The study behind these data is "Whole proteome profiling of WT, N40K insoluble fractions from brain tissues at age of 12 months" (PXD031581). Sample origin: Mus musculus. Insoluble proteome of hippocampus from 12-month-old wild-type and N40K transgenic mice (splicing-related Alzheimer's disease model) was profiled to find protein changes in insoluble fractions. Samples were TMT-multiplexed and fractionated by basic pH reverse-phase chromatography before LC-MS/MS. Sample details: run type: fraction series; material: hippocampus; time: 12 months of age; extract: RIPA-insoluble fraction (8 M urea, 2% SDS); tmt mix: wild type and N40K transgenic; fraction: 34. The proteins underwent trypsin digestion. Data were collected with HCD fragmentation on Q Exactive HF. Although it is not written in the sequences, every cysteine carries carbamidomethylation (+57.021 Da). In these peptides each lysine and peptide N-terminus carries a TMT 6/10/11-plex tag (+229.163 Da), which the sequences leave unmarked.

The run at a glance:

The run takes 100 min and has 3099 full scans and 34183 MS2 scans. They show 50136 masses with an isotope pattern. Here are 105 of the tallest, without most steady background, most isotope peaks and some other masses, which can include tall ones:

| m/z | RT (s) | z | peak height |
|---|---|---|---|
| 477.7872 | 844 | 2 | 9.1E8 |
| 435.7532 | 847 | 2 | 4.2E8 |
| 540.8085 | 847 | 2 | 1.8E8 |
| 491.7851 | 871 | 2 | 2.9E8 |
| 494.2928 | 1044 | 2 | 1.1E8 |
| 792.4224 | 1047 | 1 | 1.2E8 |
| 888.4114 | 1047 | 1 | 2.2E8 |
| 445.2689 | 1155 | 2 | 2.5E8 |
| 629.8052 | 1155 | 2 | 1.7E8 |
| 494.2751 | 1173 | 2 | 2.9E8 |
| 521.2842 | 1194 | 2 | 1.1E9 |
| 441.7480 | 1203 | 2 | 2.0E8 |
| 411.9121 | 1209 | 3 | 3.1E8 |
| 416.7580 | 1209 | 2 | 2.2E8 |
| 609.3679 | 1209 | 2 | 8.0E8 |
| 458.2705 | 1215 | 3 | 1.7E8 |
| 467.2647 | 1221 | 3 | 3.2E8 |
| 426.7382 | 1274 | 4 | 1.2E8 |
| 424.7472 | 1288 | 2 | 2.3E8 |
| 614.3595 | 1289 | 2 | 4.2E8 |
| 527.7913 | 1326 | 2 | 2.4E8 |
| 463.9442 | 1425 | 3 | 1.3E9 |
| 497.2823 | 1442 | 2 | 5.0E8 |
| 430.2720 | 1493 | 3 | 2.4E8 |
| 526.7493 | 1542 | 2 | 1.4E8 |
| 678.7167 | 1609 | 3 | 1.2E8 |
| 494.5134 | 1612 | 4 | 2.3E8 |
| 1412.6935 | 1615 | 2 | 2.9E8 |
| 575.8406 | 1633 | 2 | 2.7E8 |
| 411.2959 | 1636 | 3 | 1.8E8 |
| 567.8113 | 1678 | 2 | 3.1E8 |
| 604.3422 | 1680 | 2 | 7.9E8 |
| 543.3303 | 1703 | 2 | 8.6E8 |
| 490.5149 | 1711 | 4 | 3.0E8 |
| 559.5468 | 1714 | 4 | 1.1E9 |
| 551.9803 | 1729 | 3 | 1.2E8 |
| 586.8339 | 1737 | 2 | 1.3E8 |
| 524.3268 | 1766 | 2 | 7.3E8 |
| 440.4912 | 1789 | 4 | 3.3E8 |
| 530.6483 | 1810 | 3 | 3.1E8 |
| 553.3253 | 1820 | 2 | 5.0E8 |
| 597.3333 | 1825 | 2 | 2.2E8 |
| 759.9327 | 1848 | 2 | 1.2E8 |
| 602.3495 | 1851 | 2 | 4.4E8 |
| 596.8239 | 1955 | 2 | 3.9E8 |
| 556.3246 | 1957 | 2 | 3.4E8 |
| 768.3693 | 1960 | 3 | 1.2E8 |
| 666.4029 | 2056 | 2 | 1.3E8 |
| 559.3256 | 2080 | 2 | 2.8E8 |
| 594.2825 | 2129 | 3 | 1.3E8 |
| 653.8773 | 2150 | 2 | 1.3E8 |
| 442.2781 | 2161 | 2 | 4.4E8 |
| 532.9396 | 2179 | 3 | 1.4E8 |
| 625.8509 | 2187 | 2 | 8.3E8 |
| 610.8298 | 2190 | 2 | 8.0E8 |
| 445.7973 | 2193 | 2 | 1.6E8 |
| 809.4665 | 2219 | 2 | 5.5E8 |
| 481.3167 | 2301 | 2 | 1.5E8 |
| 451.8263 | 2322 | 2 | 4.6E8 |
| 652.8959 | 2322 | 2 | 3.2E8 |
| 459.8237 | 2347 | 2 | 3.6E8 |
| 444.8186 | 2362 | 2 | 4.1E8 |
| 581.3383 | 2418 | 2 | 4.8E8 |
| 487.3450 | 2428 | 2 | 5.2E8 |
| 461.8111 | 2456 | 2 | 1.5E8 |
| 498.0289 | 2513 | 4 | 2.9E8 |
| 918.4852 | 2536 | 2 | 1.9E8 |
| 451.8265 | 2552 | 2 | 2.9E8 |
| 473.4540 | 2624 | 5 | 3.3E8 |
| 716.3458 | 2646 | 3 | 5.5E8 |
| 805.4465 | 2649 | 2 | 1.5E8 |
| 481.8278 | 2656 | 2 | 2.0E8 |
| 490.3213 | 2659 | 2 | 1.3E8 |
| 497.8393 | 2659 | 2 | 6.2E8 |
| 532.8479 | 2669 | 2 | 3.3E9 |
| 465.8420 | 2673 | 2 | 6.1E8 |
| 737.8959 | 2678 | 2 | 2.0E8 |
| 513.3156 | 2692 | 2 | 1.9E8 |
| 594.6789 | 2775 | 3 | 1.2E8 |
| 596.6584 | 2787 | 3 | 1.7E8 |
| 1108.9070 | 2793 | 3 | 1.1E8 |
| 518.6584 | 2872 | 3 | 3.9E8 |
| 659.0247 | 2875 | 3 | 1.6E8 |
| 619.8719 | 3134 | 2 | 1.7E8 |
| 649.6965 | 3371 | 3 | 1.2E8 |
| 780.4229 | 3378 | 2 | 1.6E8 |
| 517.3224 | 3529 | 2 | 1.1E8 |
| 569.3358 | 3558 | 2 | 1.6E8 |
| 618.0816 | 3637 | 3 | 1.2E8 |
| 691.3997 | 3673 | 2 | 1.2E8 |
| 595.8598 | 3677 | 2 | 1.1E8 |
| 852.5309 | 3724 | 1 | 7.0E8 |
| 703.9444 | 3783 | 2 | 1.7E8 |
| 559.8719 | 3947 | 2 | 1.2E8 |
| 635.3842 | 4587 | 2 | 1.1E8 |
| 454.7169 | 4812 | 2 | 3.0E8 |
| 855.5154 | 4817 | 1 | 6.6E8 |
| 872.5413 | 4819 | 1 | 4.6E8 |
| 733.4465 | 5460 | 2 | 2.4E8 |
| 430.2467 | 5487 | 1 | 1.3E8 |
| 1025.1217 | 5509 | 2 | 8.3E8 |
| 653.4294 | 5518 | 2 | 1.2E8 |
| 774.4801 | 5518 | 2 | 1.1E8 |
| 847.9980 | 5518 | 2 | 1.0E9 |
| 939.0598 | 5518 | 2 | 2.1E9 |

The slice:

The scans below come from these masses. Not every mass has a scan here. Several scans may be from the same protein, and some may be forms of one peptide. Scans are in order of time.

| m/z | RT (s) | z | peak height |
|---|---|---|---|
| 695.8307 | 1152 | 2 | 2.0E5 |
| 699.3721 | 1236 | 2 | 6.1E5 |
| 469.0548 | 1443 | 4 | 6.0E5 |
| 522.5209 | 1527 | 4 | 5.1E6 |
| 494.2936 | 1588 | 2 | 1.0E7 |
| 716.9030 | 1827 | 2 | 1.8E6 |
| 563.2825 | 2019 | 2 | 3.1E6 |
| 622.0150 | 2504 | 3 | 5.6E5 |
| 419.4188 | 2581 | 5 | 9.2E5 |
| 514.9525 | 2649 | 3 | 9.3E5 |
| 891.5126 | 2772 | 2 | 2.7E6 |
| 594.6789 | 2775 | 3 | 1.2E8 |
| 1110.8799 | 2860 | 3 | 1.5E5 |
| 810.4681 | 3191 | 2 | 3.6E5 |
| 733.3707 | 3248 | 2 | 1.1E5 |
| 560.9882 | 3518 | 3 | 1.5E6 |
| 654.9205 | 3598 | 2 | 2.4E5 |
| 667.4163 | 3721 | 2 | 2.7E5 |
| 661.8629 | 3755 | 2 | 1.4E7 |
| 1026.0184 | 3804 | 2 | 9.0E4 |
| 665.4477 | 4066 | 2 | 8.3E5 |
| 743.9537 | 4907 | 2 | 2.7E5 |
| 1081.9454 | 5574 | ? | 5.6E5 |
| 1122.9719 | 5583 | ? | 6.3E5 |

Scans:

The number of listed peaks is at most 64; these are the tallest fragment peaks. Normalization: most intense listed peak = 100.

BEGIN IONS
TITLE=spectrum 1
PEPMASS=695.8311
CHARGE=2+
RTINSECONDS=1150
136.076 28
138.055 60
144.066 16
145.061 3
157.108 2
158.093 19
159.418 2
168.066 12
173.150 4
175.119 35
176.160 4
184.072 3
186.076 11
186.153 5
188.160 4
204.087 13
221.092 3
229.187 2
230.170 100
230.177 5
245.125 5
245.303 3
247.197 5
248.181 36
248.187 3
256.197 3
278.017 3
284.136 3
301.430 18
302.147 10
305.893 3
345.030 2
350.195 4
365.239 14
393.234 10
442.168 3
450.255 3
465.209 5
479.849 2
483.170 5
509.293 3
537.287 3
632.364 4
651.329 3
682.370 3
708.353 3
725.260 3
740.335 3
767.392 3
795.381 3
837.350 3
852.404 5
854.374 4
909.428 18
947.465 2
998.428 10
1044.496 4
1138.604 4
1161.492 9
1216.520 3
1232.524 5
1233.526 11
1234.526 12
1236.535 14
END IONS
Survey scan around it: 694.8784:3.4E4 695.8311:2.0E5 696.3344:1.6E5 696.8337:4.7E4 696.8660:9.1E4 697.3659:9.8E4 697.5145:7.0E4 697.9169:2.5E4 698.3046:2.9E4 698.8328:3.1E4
Possible identities: {"YGSGGGSGGYGSR": 0.99}
Explained peaks: 136.08 = imm. Y, 157.11 = y1-H2O, 158.09 = y1-NH3, 175.12 = y1, 230.17 = whole tag, 245.13 = y2-NH3, 302.15 = y3-NH3, 365.24 = a1, 393.23 = b1, 450.26 = b2, 465.21 = y4-NH3, 509.29 = a3, 537.29 = b3, 651.33 = b5, 708.35 = b6, 740.34 = y8, 767.39 = a7, 795.38 = b7, 837.35 = y10-NH3, 852.40 = b8, 854.37 = y10, 909.43 = b9, 998.43 = y12

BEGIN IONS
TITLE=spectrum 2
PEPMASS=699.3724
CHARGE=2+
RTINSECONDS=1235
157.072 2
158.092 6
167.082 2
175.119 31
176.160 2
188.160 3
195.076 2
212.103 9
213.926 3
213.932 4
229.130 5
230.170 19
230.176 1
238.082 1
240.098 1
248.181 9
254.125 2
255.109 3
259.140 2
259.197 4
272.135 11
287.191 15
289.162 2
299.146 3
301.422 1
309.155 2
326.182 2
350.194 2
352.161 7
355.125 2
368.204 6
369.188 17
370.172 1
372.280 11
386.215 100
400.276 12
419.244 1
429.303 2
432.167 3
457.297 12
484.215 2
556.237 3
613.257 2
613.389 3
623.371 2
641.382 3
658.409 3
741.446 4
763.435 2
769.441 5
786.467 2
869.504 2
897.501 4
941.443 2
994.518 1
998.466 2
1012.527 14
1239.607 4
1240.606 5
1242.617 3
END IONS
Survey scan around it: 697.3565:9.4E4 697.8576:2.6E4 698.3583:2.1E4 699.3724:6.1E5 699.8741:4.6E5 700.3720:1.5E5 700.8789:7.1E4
Possible identities: {"GLGPSQQDPNR": 0.99}
Explained peaks: 158.09 = y1-NH3, 175.12 = y1, 212.10 = int. PN, 230.17 = whole tag, 259.20 = a1, 272.14 = y2-NH3, 287.19 = b1, 289.16 = y2, 368.20 = y3-H2O, 369.19 = y3-NH3, 370.17 = int. GPSQ, 372.28 = a2, 386.22 = y3, 400.28 = b2, 429.30 = a3, 457.30 = b3, 484.22 = y4-NH3, 556.24 = int. PSQQD, 613.39 = a5, 623.37 = b5-H2O, 641.38 = b5, 741.45 = a6, 769.44 = b6, 869.50 = a7, 897.50 = b7, 941.44 = y8, 994.52 = b8-H2O, 998.47 = y9, 1012.53 = b8

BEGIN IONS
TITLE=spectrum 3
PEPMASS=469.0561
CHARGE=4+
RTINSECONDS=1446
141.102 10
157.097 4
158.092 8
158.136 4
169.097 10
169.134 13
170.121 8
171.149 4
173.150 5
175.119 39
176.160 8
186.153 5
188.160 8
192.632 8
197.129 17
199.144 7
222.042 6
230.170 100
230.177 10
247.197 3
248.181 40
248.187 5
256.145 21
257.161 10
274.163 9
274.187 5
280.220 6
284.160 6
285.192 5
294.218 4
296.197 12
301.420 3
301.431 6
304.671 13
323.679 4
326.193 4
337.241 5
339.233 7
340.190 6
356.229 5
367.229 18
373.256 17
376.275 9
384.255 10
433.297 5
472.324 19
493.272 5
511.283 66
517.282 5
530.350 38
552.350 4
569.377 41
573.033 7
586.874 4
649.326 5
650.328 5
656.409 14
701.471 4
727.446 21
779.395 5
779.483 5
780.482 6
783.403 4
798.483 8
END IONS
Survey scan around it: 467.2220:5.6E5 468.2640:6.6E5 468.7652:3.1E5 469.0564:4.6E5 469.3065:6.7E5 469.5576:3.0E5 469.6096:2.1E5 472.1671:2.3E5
Possible identities: {"KNPTSKPGK": 0.90}
Explained peaks: 230.17 = whole tag, 294.22 = b1(2+), 376.28 = y1, 433.30 = y2, 530.35 = y3, 586.87 = y7(2+), 701.47 = b2

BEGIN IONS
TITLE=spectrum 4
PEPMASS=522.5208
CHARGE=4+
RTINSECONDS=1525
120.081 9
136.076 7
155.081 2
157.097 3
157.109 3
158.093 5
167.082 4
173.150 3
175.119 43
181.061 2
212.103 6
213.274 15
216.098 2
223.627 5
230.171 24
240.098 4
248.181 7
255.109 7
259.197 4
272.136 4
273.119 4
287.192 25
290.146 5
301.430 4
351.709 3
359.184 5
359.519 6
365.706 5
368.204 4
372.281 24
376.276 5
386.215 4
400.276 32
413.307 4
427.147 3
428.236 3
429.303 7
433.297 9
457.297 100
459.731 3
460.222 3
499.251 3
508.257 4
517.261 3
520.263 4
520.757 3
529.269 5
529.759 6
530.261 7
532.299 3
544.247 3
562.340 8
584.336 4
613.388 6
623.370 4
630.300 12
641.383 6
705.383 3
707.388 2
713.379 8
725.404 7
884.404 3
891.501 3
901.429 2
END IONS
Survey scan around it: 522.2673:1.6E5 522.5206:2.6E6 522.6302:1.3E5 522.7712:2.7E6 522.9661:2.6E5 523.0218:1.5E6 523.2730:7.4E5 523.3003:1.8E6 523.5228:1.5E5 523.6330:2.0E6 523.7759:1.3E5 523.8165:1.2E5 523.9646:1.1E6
Against scan 2, the neutral mass is about 689.32 Da heavier. Recurring here: scan 2's b1, b2, b3, b5 and y1.
Possible identities: {"GLGPSQQDPNRFDRDR": 0.99}
Explained peaks: 120.08 = imm. F, 155.08 = int. GP, 157.11 = y1-H2O, 158.09 = y1-NH3, 175.12 = y1, 212.10 = int. PN, 216.10 = int. SQ, 223.63 = y3(2+), 230.17 = whole tag, 259.20 = a1, 272.14 = y2-H2O, 273.12 = y2-NH3, 287.19 = b1, 290.15 = y2, 359.18 = y8(3+), 359.52 = y8(3+) 13C, 368.20 = int. PNR, 372.28 = a2, 400.28 = b2, 428.24 = y3-H2O, 429.30 = a3, 457.30 = b3, 529.27 = y8-H2O(2+), 529.76 = y8-NH3(2+), 530.26 = y8-NH3(2+) 13C, 544.25 = y4-NH3, 613.39 = a5, 623.37 = b5-H2O, 630.30 = int. PNRFD, 641.38 = b5

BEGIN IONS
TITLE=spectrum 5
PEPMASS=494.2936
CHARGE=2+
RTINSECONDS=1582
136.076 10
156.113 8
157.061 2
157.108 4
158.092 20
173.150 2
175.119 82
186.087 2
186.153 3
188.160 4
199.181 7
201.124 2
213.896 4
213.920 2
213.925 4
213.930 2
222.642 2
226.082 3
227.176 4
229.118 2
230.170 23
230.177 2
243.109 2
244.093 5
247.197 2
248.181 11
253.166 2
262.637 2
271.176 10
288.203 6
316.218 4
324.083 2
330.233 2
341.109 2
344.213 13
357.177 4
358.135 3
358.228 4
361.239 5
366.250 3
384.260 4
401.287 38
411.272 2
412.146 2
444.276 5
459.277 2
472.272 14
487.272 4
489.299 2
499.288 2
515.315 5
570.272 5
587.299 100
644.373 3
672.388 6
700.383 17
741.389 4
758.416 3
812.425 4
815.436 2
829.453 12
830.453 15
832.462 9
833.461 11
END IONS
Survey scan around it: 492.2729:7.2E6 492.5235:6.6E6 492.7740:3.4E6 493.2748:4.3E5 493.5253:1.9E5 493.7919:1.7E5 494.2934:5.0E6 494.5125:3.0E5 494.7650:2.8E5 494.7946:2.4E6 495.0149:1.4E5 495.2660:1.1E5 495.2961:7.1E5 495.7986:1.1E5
Possible identities: unknown

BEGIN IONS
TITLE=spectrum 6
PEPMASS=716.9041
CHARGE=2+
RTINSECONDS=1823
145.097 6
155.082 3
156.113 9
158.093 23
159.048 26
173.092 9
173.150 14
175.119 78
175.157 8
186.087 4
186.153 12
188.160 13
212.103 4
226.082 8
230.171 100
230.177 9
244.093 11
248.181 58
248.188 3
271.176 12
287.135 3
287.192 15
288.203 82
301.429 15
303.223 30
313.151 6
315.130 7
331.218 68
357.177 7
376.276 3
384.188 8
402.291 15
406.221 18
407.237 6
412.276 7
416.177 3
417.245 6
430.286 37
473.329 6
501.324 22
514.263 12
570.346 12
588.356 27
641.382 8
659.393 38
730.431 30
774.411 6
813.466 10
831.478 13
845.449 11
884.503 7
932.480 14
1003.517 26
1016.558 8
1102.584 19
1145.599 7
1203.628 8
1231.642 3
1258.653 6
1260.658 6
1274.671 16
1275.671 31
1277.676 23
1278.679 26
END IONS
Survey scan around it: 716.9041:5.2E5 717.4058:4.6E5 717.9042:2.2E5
Possible identities: {"TVASAATANEIR": 0.99}
Explained peaks: 145.10 = int. AT-CO, 155.08 = int. AT-H2O, 158.09 = y1-NH3, 173.09 = int. AT, 175.12 = y1, 186.09 = int. AN, 226.08 = int. NE-H2O, 230.17 = whole tag, 244.09 = int. NE, 271.18 = y2-NH3, 287.14 = int. TAN, 288.20 = y2, 303.22 = a1, 315.13 = int. ANE, 331.22 = b1, 357.18 = int. NEI, 402.29 = a2, 412.28 = b2-H2O, 416.18 = int. TANE, 417.25 = y3, 430.29 = b2, 473.33 = a3, 501.32 = b3, 514.26 = y4-NH3, 570.35 = b4-H2O, 588.36 = b4, 641.38 = b5-H2O, 659.39 = b5, 730.43 = b6, 774.41 = y7, 813.47 = b7-H2O, 831.48 = b7, 845.45 = y8, 884.50 = b8-H2O, 932.48 = y9, 1003.52 = y10, 1016.56 = b9, 1102.58 = y11, 1145.60 = b10

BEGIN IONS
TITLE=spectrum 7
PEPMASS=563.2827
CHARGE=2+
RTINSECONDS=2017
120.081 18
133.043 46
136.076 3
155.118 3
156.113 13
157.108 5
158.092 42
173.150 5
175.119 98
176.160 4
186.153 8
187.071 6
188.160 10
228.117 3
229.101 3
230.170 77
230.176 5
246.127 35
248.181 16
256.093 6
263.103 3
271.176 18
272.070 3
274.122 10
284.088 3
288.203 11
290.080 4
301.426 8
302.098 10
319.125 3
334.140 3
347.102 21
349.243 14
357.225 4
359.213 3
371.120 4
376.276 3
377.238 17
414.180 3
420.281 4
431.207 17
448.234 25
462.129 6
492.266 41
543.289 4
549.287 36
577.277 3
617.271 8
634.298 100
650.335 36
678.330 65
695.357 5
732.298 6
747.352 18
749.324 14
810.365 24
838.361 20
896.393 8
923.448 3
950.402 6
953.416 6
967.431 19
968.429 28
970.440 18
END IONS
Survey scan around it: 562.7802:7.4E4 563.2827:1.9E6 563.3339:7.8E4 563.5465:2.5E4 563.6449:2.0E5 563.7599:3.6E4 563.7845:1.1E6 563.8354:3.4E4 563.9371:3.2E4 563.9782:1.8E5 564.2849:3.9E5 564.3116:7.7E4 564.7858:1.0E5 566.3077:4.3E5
Possible identities: {"FDGECLR": 0.99}
Explained peaks: 120.08 = imm. F, 133.04 = imm. C(cam), 157.11 = y1-H2O, 158.09 = y1-NH3, 175.12 = y1, 187.07 = int. GE, 230.17 = whole tag, 246.13 = int. CL-CO, 271.18 = y2-NH3, 272.07 = int. EC-H2O, 274.12 = int. CL, 284.09 = int. DGE-H2O, 288.20 = y2, 290.08 = int. EC, 302.10 = int. DGE, 347.10 = int. GEC, 349.24 = a1, 377.24 = b1, 431.21 = y3-NH3, 448.23 = y3, 462.13 = int. DGEC, 492.27 = b2, 549.29 = b3, 577.28 = y4, 617.27 = y5-NH3, 634.30 = y5, 650.34 = a4, 678.33 = b4, 732.30 = y6-NH3, 749.32 = y6, 810.37 = a5, 838.36 = b5

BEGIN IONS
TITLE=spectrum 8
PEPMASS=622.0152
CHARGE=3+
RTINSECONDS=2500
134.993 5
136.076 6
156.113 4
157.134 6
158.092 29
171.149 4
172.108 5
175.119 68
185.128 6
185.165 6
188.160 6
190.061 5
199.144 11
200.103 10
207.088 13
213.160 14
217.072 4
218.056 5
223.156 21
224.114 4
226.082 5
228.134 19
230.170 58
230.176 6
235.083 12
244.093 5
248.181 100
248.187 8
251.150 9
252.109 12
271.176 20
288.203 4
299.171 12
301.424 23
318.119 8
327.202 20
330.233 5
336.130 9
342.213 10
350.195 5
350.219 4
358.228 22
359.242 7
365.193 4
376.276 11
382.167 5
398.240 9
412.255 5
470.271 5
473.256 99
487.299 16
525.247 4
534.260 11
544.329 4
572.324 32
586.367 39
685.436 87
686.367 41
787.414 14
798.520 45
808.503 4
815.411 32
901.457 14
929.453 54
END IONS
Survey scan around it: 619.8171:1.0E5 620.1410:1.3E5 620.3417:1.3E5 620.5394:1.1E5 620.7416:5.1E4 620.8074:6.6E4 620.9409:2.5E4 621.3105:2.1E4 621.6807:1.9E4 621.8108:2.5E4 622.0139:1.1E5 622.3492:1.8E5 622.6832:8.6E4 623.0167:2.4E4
Possible identities: {"QDVNENHIVVQALR": 0.99}
Explained peaks: 157.13 = int. AL-CO, 158.09 = y1-NH3, 171.15 = int. VV-CO, 172.11 = int. QA-CO, 175.12 = y1, 185.13 = int. AL, 185.17 = int. IV-CO, 199.14 = int. VV, 200.10 = int. QA, 213.16 = int. IV, 223.16 = int. HI-CO, 224.11 = int. NH-CO, 226.08 = int. NE-H2O, 228.13 = int. VQ, 230.17 = whole tag, 244.09 = int. NE, 251.15 = int. HI, 252.11 = int. NH, 271.18 = y2-NH3, 288.20 = y2, 299.17 = int. VQA, 327.20 = int. VVQ, 330.23 = a1, 342.21 = y3-NH3, 350.22 = int. HIV, 358.23 = b1, 359.24 = y3, 365.19 = int. NHI, 398.24 = int. VVQA, 412.26 = int. VQAL, 470.27 = y4-NH3, 473.26 = b2, 487.30 = y4, 525.25 = b7-NH3(2+), 544.33 = a3, 572.32 = b3, 586.37 = y5, 685.44 = y6, 686.37 = b4, 787.41 = a5, 798.52 = y7, 815.41 = b5, 901.46 = a6, 929.45 = b6

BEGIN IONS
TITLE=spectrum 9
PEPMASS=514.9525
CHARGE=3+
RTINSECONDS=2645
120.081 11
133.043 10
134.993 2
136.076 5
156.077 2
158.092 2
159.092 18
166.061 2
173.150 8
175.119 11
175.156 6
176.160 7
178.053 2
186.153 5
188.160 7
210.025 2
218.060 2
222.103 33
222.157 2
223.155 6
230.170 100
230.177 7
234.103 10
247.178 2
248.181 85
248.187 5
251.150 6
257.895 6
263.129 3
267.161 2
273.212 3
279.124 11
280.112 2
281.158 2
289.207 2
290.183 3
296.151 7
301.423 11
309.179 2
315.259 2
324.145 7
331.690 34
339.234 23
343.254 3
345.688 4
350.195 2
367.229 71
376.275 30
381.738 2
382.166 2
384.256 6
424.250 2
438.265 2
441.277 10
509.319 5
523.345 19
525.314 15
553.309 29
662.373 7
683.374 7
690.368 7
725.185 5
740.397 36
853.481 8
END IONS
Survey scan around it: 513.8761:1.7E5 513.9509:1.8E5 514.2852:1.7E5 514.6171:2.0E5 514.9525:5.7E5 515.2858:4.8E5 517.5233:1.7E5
Possible identities: {"HWHLGCFK": 0.99}
Explained peaks: 120.08 = imm. F, 133.04 = imm. C(cam), 159.09 = imm. W, 230.17 = whole tag, 339.23 = a1, 345.69 = b3(2+), 367.23 = b1, 376.28 = y1, 523.35 = y2, 525.31 = a2, 553.31 = b2, 662.37 = a3, 683.37 = y3, 690.37 = b3, 740.40 = y4, 853.48 = y5

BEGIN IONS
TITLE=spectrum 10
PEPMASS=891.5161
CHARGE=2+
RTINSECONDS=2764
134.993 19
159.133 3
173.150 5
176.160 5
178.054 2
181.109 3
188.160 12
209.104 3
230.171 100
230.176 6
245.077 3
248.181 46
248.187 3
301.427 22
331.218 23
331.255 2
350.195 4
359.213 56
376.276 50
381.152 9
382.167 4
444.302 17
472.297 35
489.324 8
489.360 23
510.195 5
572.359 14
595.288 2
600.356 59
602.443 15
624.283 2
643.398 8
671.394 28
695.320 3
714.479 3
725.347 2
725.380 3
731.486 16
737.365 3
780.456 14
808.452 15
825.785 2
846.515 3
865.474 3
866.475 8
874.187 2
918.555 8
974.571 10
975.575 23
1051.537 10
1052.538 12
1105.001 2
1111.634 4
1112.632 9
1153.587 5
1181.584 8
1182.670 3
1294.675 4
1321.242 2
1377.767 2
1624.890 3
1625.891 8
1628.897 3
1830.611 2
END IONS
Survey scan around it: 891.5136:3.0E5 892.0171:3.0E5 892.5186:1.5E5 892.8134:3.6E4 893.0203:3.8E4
Possible identities: {"ELQAHGADELLK": 0.99}
Explained peaks: 181.11 = int. AH-CO, 209.10 = int. AH, 230.17 = whole tag, 245.08 = int. DE, 331.22 = a1, 359.21 = b1, 376.28 = y1, 381.15 = int. HGAD, 444.30 = a2, 472.30 = b2, 489.36 = y2, 572.36 = a3, 600.36 = b3, 602.44 = y3, 643.40 = a4, 671.39 = b4, 731.49 = y4, 780.46 = a5, 808.45 = b5, 846.52 = y5, 865.47 = b6, 974.57 = y7, 1051.54 = b8, 1052.54 = b8 13C, 1111.63 = y8, 1182.67 = y9

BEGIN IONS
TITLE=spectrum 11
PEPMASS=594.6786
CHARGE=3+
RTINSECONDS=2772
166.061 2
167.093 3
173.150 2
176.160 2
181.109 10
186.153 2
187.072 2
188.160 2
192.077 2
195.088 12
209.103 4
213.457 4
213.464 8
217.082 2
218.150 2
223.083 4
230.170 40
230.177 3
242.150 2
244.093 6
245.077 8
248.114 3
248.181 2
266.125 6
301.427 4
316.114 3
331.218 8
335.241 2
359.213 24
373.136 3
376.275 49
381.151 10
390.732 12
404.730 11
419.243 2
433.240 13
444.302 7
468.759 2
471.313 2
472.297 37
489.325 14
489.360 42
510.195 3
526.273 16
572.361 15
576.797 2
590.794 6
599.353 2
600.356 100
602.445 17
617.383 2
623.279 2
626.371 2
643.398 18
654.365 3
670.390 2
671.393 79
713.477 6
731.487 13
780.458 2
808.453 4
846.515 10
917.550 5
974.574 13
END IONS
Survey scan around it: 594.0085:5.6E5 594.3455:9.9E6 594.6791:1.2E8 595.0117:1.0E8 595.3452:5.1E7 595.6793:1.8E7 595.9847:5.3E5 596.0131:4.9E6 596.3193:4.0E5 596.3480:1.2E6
Same neutral mass as scan 10, at another charge and at about the same time. The peaks in common include scan 10's b4, b5, y1, y2, y3, y4, y5 and y7.
Possible identities: {"ELQAHGADELLK": 0.99}
Explained peaks: 167.09 = int. HG-CO, 181.11 = int. AH-CO, 187.07 = int. AD, 195.09 = int. HG, 209.10 = int. AH, 217.08 = int. DE-CO, 230.17 = whole tag, 242.15 = int. LQ, 244.09 = int. GAD, 245.08 = int. DE, 266.13 = int. AHG, 316.11 = int. ADE, 331.22 = a1, 359.21 = b1, 373.14 = int. GADE, 376.28 = y1, 381.15 = int. HGAD, 404.73 = b5(2+), 433.24 = b6(2+), 444.30 = a2, 468.76 = b7(2+), 472.30 = b2, 489.36 = y2, 526.27 = b8(2+), 572.36 = a3, 590.79 = b9(2+), 600.36 = b3, 602.45 = y3, 643.40 = a4, 654.37 = b4-NH3, 671.39 = b4, 713.48 = y4-H2O, 731.49 = y4, 780.46 = a5, 808.45 = b5, 846.52 = y5, 917.55 = y6, 974.57 = y7

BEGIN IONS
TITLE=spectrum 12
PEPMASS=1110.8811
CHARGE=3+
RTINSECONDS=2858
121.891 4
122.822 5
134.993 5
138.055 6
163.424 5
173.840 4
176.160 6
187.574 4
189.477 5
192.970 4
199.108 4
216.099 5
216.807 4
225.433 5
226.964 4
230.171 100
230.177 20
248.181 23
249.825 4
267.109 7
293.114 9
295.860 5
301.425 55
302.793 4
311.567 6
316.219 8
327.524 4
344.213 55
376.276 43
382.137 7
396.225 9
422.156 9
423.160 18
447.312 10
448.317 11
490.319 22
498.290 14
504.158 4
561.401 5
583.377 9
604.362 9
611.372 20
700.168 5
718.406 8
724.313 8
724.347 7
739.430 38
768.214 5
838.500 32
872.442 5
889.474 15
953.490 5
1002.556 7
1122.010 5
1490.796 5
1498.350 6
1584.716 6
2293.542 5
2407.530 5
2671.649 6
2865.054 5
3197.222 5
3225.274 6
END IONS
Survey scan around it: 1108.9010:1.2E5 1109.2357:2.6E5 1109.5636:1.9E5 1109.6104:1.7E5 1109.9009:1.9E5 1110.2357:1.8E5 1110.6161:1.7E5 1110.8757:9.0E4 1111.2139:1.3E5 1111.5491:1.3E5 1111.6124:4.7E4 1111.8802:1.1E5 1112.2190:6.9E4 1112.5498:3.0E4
Possible identities: {"NPGIQVHEDYDCTLNQTNIGNNNNK": 0.90}
Explained peaks: 230.17 = whole tag, 316.22 = a1, 344.21 = b1, 376.28 = y1, 382.14 = int. HED, 396.23 = int. PGIQ, 490.32 = y2, 498.29 = b3, 583.38 = a4, 604.36 = y3, 611.37 = b4, 718.41 = y4, 739.43 = b5, 838.50 = b6, 872.44 = y6-NH3, 889.47 = y6, 1002.56 = y7

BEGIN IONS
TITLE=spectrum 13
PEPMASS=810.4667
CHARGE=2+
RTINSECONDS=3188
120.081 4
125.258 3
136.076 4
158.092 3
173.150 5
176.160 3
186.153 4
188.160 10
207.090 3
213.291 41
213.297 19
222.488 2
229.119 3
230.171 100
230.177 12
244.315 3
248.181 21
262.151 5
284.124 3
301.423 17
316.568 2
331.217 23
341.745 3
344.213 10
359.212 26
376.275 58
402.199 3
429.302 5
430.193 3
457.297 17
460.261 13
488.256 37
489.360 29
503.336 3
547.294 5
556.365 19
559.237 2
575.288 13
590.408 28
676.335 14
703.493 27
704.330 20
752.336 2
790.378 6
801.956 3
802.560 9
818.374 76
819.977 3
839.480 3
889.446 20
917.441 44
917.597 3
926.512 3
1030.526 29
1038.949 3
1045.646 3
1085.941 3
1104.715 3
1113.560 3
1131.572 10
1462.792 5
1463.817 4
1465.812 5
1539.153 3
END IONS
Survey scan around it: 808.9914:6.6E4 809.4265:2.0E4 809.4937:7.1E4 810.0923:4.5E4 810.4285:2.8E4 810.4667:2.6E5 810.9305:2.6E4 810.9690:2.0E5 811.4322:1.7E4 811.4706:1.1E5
Possible identities: {"EESENVLTLK": 0.99}
Explained peaks: 230.17 = whole tag, 331.22 = a1, 359.21 = b1, 376.28 = y1, 430.19 = int. SENV, 460.26 = a2, 488.26 = b2, 489.36 = y2, 547.29 = a3, 575.29 = b3, 590.41 = y3, 676.34 = a4, 703.49 = y4, 704.33 = b4, 790.38 = a5, 801.96 = parent-NH3(2+), 802.56 = y5, 818.37 = b5, 889.45 = a6, 917.44 = b6, 1030.53 = b7, 1045.65 = y7, 1113.56 = b8-H2O, 1131.57 = b8

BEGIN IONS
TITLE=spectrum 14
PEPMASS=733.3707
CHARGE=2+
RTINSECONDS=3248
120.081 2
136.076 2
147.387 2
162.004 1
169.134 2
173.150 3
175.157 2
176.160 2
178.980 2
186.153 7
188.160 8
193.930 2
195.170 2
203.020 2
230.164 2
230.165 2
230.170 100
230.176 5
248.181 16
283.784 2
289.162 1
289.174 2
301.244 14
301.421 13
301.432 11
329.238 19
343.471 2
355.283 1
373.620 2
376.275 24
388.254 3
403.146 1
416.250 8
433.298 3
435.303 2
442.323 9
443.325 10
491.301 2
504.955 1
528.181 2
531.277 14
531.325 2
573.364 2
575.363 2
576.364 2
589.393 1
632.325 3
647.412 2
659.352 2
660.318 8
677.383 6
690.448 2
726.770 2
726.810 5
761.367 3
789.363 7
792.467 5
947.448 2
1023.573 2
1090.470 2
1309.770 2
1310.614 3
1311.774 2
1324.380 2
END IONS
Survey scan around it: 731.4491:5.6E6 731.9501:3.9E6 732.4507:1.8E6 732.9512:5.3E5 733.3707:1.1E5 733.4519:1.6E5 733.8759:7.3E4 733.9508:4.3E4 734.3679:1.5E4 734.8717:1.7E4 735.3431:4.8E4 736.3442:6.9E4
Possible identities: {"WDEEWDK": 0.85}
Explained peaks: 230.17 = whole tag, 376.28 = y1, 388.25 = a1, 416.25 = b1, 491.30 = y2, 531.28 = b2, 632.33 = a3, 660.32 = b3, 677.38 = y3, 761.37 = a4, 789.36 = b4, 1090.47 = b6

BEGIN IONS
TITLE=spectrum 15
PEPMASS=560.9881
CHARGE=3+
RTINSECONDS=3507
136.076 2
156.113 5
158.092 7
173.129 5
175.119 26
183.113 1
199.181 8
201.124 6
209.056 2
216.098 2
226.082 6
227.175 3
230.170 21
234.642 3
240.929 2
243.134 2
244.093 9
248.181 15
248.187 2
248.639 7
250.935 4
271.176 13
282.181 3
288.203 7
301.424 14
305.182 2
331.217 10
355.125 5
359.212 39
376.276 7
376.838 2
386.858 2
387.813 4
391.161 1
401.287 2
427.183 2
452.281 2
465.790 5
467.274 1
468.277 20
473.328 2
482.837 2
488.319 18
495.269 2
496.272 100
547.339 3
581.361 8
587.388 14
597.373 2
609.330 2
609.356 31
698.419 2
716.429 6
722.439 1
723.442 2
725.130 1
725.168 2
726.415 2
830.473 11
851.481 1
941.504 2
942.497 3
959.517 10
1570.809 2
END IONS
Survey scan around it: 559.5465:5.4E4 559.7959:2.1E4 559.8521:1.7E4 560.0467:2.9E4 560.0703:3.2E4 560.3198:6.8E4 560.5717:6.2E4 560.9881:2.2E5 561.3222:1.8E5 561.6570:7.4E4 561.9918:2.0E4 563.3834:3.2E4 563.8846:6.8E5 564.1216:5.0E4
Possible identities: {"EHLIENEVSILR": 0.99}
Explained peaks: 158.09 = y1-NH3, 173.13 = int. SI-CO, 175.12 = y1, 183.11 = int. SI-H2O, 199.18 = int. LI-CO, 201.12 = int. SI, 216.10 = int. EN-CO, 226.08 = int. EN-H2O, 227.18 = int. LI, 230.17 = whole tag, 243.13 = int. IE, 244.09 = int. EN, 248.64 = b2(2+), 271.18 = y2-NH3, 288.20 = y2, 305.18 = b3(2+), 331.22 = a1, 359.21 = b1, 401.29 = y3, 468.28 = a2, 488.32 = y4, 496.27 = b2, 581.36 = a3, 587.39 = y5, 609.36 = b3, 698.42 = y6-H2O, 716.43 = y6, 722.44 = b4, 830.47 = y7, 851.48 = b5, 941.50 = y8-H2O, 942.50 = y8-NH3, 959.52 = y8

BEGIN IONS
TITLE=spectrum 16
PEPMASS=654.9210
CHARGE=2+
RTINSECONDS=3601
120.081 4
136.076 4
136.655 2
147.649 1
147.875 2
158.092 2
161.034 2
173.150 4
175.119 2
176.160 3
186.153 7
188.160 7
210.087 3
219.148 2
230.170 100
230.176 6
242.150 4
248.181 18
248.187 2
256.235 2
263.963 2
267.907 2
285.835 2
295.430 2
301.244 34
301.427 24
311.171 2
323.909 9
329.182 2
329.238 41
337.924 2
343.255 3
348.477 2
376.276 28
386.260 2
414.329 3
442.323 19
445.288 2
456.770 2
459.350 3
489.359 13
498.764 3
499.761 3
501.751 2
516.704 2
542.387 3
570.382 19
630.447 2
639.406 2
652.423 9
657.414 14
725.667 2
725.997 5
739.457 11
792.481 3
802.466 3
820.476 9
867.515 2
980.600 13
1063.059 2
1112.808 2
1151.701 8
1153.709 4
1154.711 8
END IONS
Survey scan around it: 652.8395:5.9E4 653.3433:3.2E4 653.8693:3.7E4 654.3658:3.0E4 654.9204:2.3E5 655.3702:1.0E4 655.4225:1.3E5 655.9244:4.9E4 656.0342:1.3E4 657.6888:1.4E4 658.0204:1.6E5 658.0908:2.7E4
Possible identities: {"VLQSYLK": 0.99}
Explained peaks: 136.08 = imm. Y, 230.17 = whole tag, 242.15 = int. LQ, 301.24 = a1, 311.17 = int. LQS-H2O, 329.18 = int. LQS, 329.24 = b1, 376.28 = y1, 414.33 = a2, 442.32 = b2, 489.36 = y2, 542.39 = a3, 570.38 = b3, 639.41 = b4-H2O, 652.42 = y3, 657.41 = b4, 739.46 = y4, 792.48 = a5, 802.47 = b5-H2O, 820.48 = b5, 867.52 = y5, 980.60 = y6

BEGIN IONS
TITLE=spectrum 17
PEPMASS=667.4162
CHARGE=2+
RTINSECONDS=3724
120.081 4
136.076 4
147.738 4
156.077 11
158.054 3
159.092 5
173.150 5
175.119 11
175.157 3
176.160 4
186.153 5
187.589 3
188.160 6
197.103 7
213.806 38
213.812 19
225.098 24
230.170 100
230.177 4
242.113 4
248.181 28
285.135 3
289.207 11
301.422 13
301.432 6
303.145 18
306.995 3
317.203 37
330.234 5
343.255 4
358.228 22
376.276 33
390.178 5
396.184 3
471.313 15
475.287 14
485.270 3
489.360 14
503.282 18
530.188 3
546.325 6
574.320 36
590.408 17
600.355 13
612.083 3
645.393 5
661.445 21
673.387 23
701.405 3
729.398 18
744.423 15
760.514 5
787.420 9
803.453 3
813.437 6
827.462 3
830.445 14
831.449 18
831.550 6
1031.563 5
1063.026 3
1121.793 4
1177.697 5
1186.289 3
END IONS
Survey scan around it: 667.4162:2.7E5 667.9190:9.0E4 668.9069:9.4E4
Possible identities: {"SWAVATLK": 0.99}
Explained peaks: 159.09 = imm. W, 230.17 = whole tag, 289.21 = a1, 317.20 = b1, 376.28 = y1, 475.29 = a2, 485.27 = b2-H2O, 489.36 = y2, 503.28 = b2, 546.33 = a3, 574.32 = b3, 590.41 = y3, 645.39 = a4, 661.45 = y4, 673.39 = b4, 744.42 = b5, 760.51 = y5, 827.46 = b6-H2O, 831.55 = y6

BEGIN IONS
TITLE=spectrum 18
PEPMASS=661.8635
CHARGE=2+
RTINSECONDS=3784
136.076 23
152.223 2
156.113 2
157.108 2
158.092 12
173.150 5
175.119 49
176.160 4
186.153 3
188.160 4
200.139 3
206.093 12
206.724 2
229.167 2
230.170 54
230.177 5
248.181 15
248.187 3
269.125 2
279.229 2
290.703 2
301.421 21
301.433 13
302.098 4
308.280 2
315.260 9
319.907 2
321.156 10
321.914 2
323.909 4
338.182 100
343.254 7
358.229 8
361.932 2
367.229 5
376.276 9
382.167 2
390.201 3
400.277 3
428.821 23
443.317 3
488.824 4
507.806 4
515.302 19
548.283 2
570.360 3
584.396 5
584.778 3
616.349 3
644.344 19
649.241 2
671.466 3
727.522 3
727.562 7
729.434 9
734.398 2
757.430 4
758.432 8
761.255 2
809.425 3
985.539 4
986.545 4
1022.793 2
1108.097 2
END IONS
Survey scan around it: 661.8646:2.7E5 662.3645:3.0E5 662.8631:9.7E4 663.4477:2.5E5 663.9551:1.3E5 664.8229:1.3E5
Possible identities: {"LGDEILDYR": 0.99}
Explained peaks: 136.08 = imm. Y, 157.11 = y1-H2O, 158.09 = y1-NH3, 175.12 = y1, 230.17 = whole tag, 302.10 = int. GDE, 315.26 = a1, 321.16 = y2-NH3, 338.18 = y2, 343.25 = b1, 400.28 = b2, 515.30 = b3, 548.28 = y4-H2O, 616.35 = a4, 644.34 = b4, 729.43 = a5, 757.43 = b5, 985.54 = b7, 986.55 = b7 13C

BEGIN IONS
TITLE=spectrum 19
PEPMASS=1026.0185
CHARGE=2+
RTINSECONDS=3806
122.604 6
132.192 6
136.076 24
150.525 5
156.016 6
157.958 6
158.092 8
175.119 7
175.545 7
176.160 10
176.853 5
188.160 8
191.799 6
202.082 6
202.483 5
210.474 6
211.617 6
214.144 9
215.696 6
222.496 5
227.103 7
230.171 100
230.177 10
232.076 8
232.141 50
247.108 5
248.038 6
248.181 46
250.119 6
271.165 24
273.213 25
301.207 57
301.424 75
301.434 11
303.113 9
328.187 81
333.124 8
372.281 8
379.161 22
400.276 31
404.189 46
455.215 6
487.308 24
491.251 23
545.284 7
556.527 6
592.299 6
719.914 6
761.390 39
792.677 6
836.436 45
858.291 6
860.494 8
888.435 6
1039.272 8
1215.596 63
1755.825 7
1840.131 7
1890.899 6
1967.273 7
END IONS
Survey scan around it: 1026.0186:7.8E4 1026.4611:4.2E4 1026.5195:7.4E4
Possible identities: {"AVSSFDPEIDLSNQSGR": 0.90}
Explained peaks: 158.09 = y1-NH3, 175.12 = y1, 230.17 = whole tag, 232.14 = y2, 273.21 = a1, 301.21 = b1, 372.28 = a2, 400.28 = b2, 455.22 = int. DPEI, 487.31 = b3, 761.39 = y7, 836.44 = b6, 1215.60 = y11

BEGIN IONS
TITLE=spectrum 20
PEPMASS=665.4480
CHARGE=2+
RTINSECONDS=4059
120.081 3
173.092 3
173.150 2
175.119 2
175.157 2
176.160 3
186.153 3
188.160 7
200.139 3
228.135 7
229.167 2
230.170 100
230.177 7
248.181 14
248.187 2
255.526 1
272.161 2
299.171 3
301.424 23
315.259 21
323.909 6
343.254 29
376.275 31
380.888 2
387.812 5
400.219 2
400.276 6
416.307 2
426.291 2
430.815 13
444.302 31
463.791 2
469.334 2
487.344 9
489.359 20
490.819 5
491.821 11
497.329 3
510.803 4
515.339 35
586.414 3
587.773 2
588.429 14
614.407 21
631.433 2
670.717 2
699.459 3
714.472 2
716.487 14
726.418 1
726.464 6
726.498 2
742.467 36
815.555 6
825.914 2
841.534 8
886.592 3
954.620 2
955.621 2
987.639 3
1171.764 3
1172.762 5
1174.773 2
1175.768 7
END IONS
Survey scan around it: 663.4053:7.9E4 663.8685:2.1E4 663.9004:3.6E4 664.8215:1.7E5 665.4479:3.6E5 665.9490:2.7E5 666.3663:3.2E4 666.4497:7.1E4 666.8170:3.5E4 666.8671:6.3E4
Possible identities: {"LTAVQVLK": 0.99}
Explained peaks: 173.09 = int. TA, 200.14 = int. VQ-CO, 228.14 = int. VQ, 230.17 = whole tag, 272.16 = int. TAV, 299.17 = int. AVQ, 315.26 = a1, 343.25 = b1, 376.28 = y1, 400.22 = int. TAVQ, 416.31 = a2, 426.29 = b2-H2O, 444.30 = b2, 487.34 = a3, 489.36 = y2, 497.33 = b3-H2O, 515.34 = b3, 586.41 = a4, 588.43 = y3, 614.41 = b4, 699.46 = y4-NH3, 714.47 = a5, 716.49 = y4, 742.47 = b5, 815.56 = y5, 841.53 = b6, 886.59 = y6, 954.62 = b7, 955.62 = b7 13C, 987.64 = y7

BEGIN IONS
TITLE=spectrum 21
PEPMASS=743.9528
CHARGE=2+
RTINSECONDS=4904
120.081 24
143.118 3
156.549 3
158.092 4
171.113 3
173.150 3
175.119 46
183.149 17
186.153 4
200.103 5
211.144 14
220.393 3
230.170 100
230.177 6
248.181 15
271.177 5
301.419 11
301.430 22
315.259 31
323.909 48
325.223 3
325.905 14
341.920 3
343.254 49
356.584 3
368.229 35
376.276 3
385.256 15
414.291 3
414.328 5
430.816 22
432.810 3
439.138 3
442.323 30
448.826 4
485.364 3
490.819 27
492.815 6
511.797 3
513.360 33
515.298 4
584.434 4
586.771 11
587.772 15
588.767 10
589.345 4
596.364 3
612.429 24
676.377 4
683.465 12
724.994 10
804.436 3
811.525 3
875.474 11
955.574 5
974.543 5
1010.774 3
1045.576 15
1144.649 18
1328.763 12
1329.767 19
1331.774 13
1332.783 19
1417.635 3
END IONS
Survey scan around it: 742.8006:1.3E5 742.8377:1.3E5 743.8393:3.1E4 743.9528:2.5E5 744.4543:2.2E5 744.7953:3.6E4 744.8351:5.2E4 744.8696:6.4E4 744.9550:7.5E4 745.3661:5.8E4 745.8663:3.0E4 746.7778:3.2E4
Possible identities: {"LVAVAQSGFPLR": 0.99}
Explained peaks: 120.08 = imm. F, 143.12 = int. VA-CO, 158.09 = y1-NH3, 171.11 = int. VA, 175.12 = y1, 183.15 = int. PL-CO, 200.10 = int. AQ, 211.14 = int. PL, 230.17 = whole tag, 271.18 = y2-NH3, 315.26 = a1, 343.25 = b1, 368.23 = y3-NH3, 385.26 = y3, 414.33 = a2, 442.32 = b2, 485.36 = a3, 513.36 = b3, 515.30 = y4-NH3, 584.43 = a4, 589.35 = y5, 612.43 = b4, 676.38 = y6, 683.47 = b5, 804.44 = y7, 811.53 = b6, 875.47 = y8, 955.57 = b8, 974.54 = y9, 1045.58 = y10, 1144.65 = y11

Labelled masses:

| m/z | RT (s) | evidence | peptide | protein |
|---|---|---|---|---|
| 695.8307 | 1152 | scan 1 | YGSGGGSGGYGSR | Hnrnpa3 |
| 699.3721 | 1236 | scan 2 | GLGPSQQDPNR | Trpv2 |
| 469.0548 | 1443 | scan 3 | KNPTSKPGK | Trpv2 |
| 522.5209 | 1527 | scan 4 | GLGPSQQDPNRFDRDR | Trpv2 |
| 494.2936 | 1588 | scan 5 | not assigned | - |
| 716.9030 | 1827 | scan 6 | TVASAATANEIR | Reps1 |
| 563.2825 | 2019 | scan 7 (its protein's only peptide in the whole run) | FDGECLR | Tmeff2 (rests on one peptide) |
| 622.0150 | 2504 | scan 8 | QDVNENHIVVQALR | Dync2h1 |
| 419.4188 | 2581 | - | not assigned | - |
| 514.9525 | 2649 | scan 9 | HWHLGCFK | Ablim2 |
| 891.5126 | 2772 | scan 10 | ELQAHGADELLK | Arpc2 |
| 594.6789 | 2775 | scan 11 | ELQAHGADELLK | Arpc2 |
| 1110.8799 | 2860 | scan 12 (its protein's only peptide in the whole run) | NPGIQVHEDYDCTLNQTNIGNNNNK | Parp3 (rests on one peptide) |
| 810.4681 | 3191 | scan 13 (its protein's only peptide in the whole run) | EESENVLTLK | Ppp3cc (rests on one peptide) |
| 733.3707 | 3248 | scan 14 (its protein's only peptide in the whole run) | WDEEWDK | Clint1 (rests on one peptide) |
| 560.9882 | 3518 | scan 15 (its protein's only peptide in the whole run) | EHLIENEVSILR | Dclk2 (rests on one peptide) |
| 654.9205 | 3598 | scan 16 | VLQSYLK | Dync2h1 |
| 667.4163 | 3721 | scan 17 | SWAVATLK | Dync2h1 |
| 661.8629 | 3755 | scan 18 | LGDEILDYR | Ablim2 |
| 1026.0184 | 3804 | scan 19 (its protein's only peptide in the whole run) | AVSSFDPEIDLSNQSGR | Ptprm (rests on one peptide) |
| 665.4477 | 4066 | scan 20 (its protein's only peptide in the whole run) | LTAVQVLK | Rps6ka2 (rests on one peptide) |
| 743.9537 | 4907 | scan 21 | LVAVAQSGFPLR | Reps1 |
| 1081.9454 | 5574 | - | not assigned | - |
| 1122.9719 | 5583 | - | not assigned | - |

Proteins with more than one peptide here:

- Scans 2, 3 and 4: 3 peptides of Transient receptor potential cation channel subfamily V member 2 (Trpv2, Q9WTR1). These scans cover residues 59-74 and 731-739 of its 756 residues.
- Scans 6 and 21: 2 peptides of RalBP1-associated Eps domain-containing protein 1 (Reps1, O54916). These scans cover residues 75-86 and 258-269 of its 795 residues.
- Scans 8, 16 and 17: 3 peptides of Cytoplasmic dynein 2 heavy chain 1 (Dync2h1, Q45VK7). These scans cover residues 1890-1903, 3622-3629 and 3938-3944 of its 4306 residues.
- Scans 9 and 18: 2 peptides of Actin-binding LIM protein 2 (Ablim2, Q8BL65). These scans cover residues 172-179 and 303-311 of its 612 residues.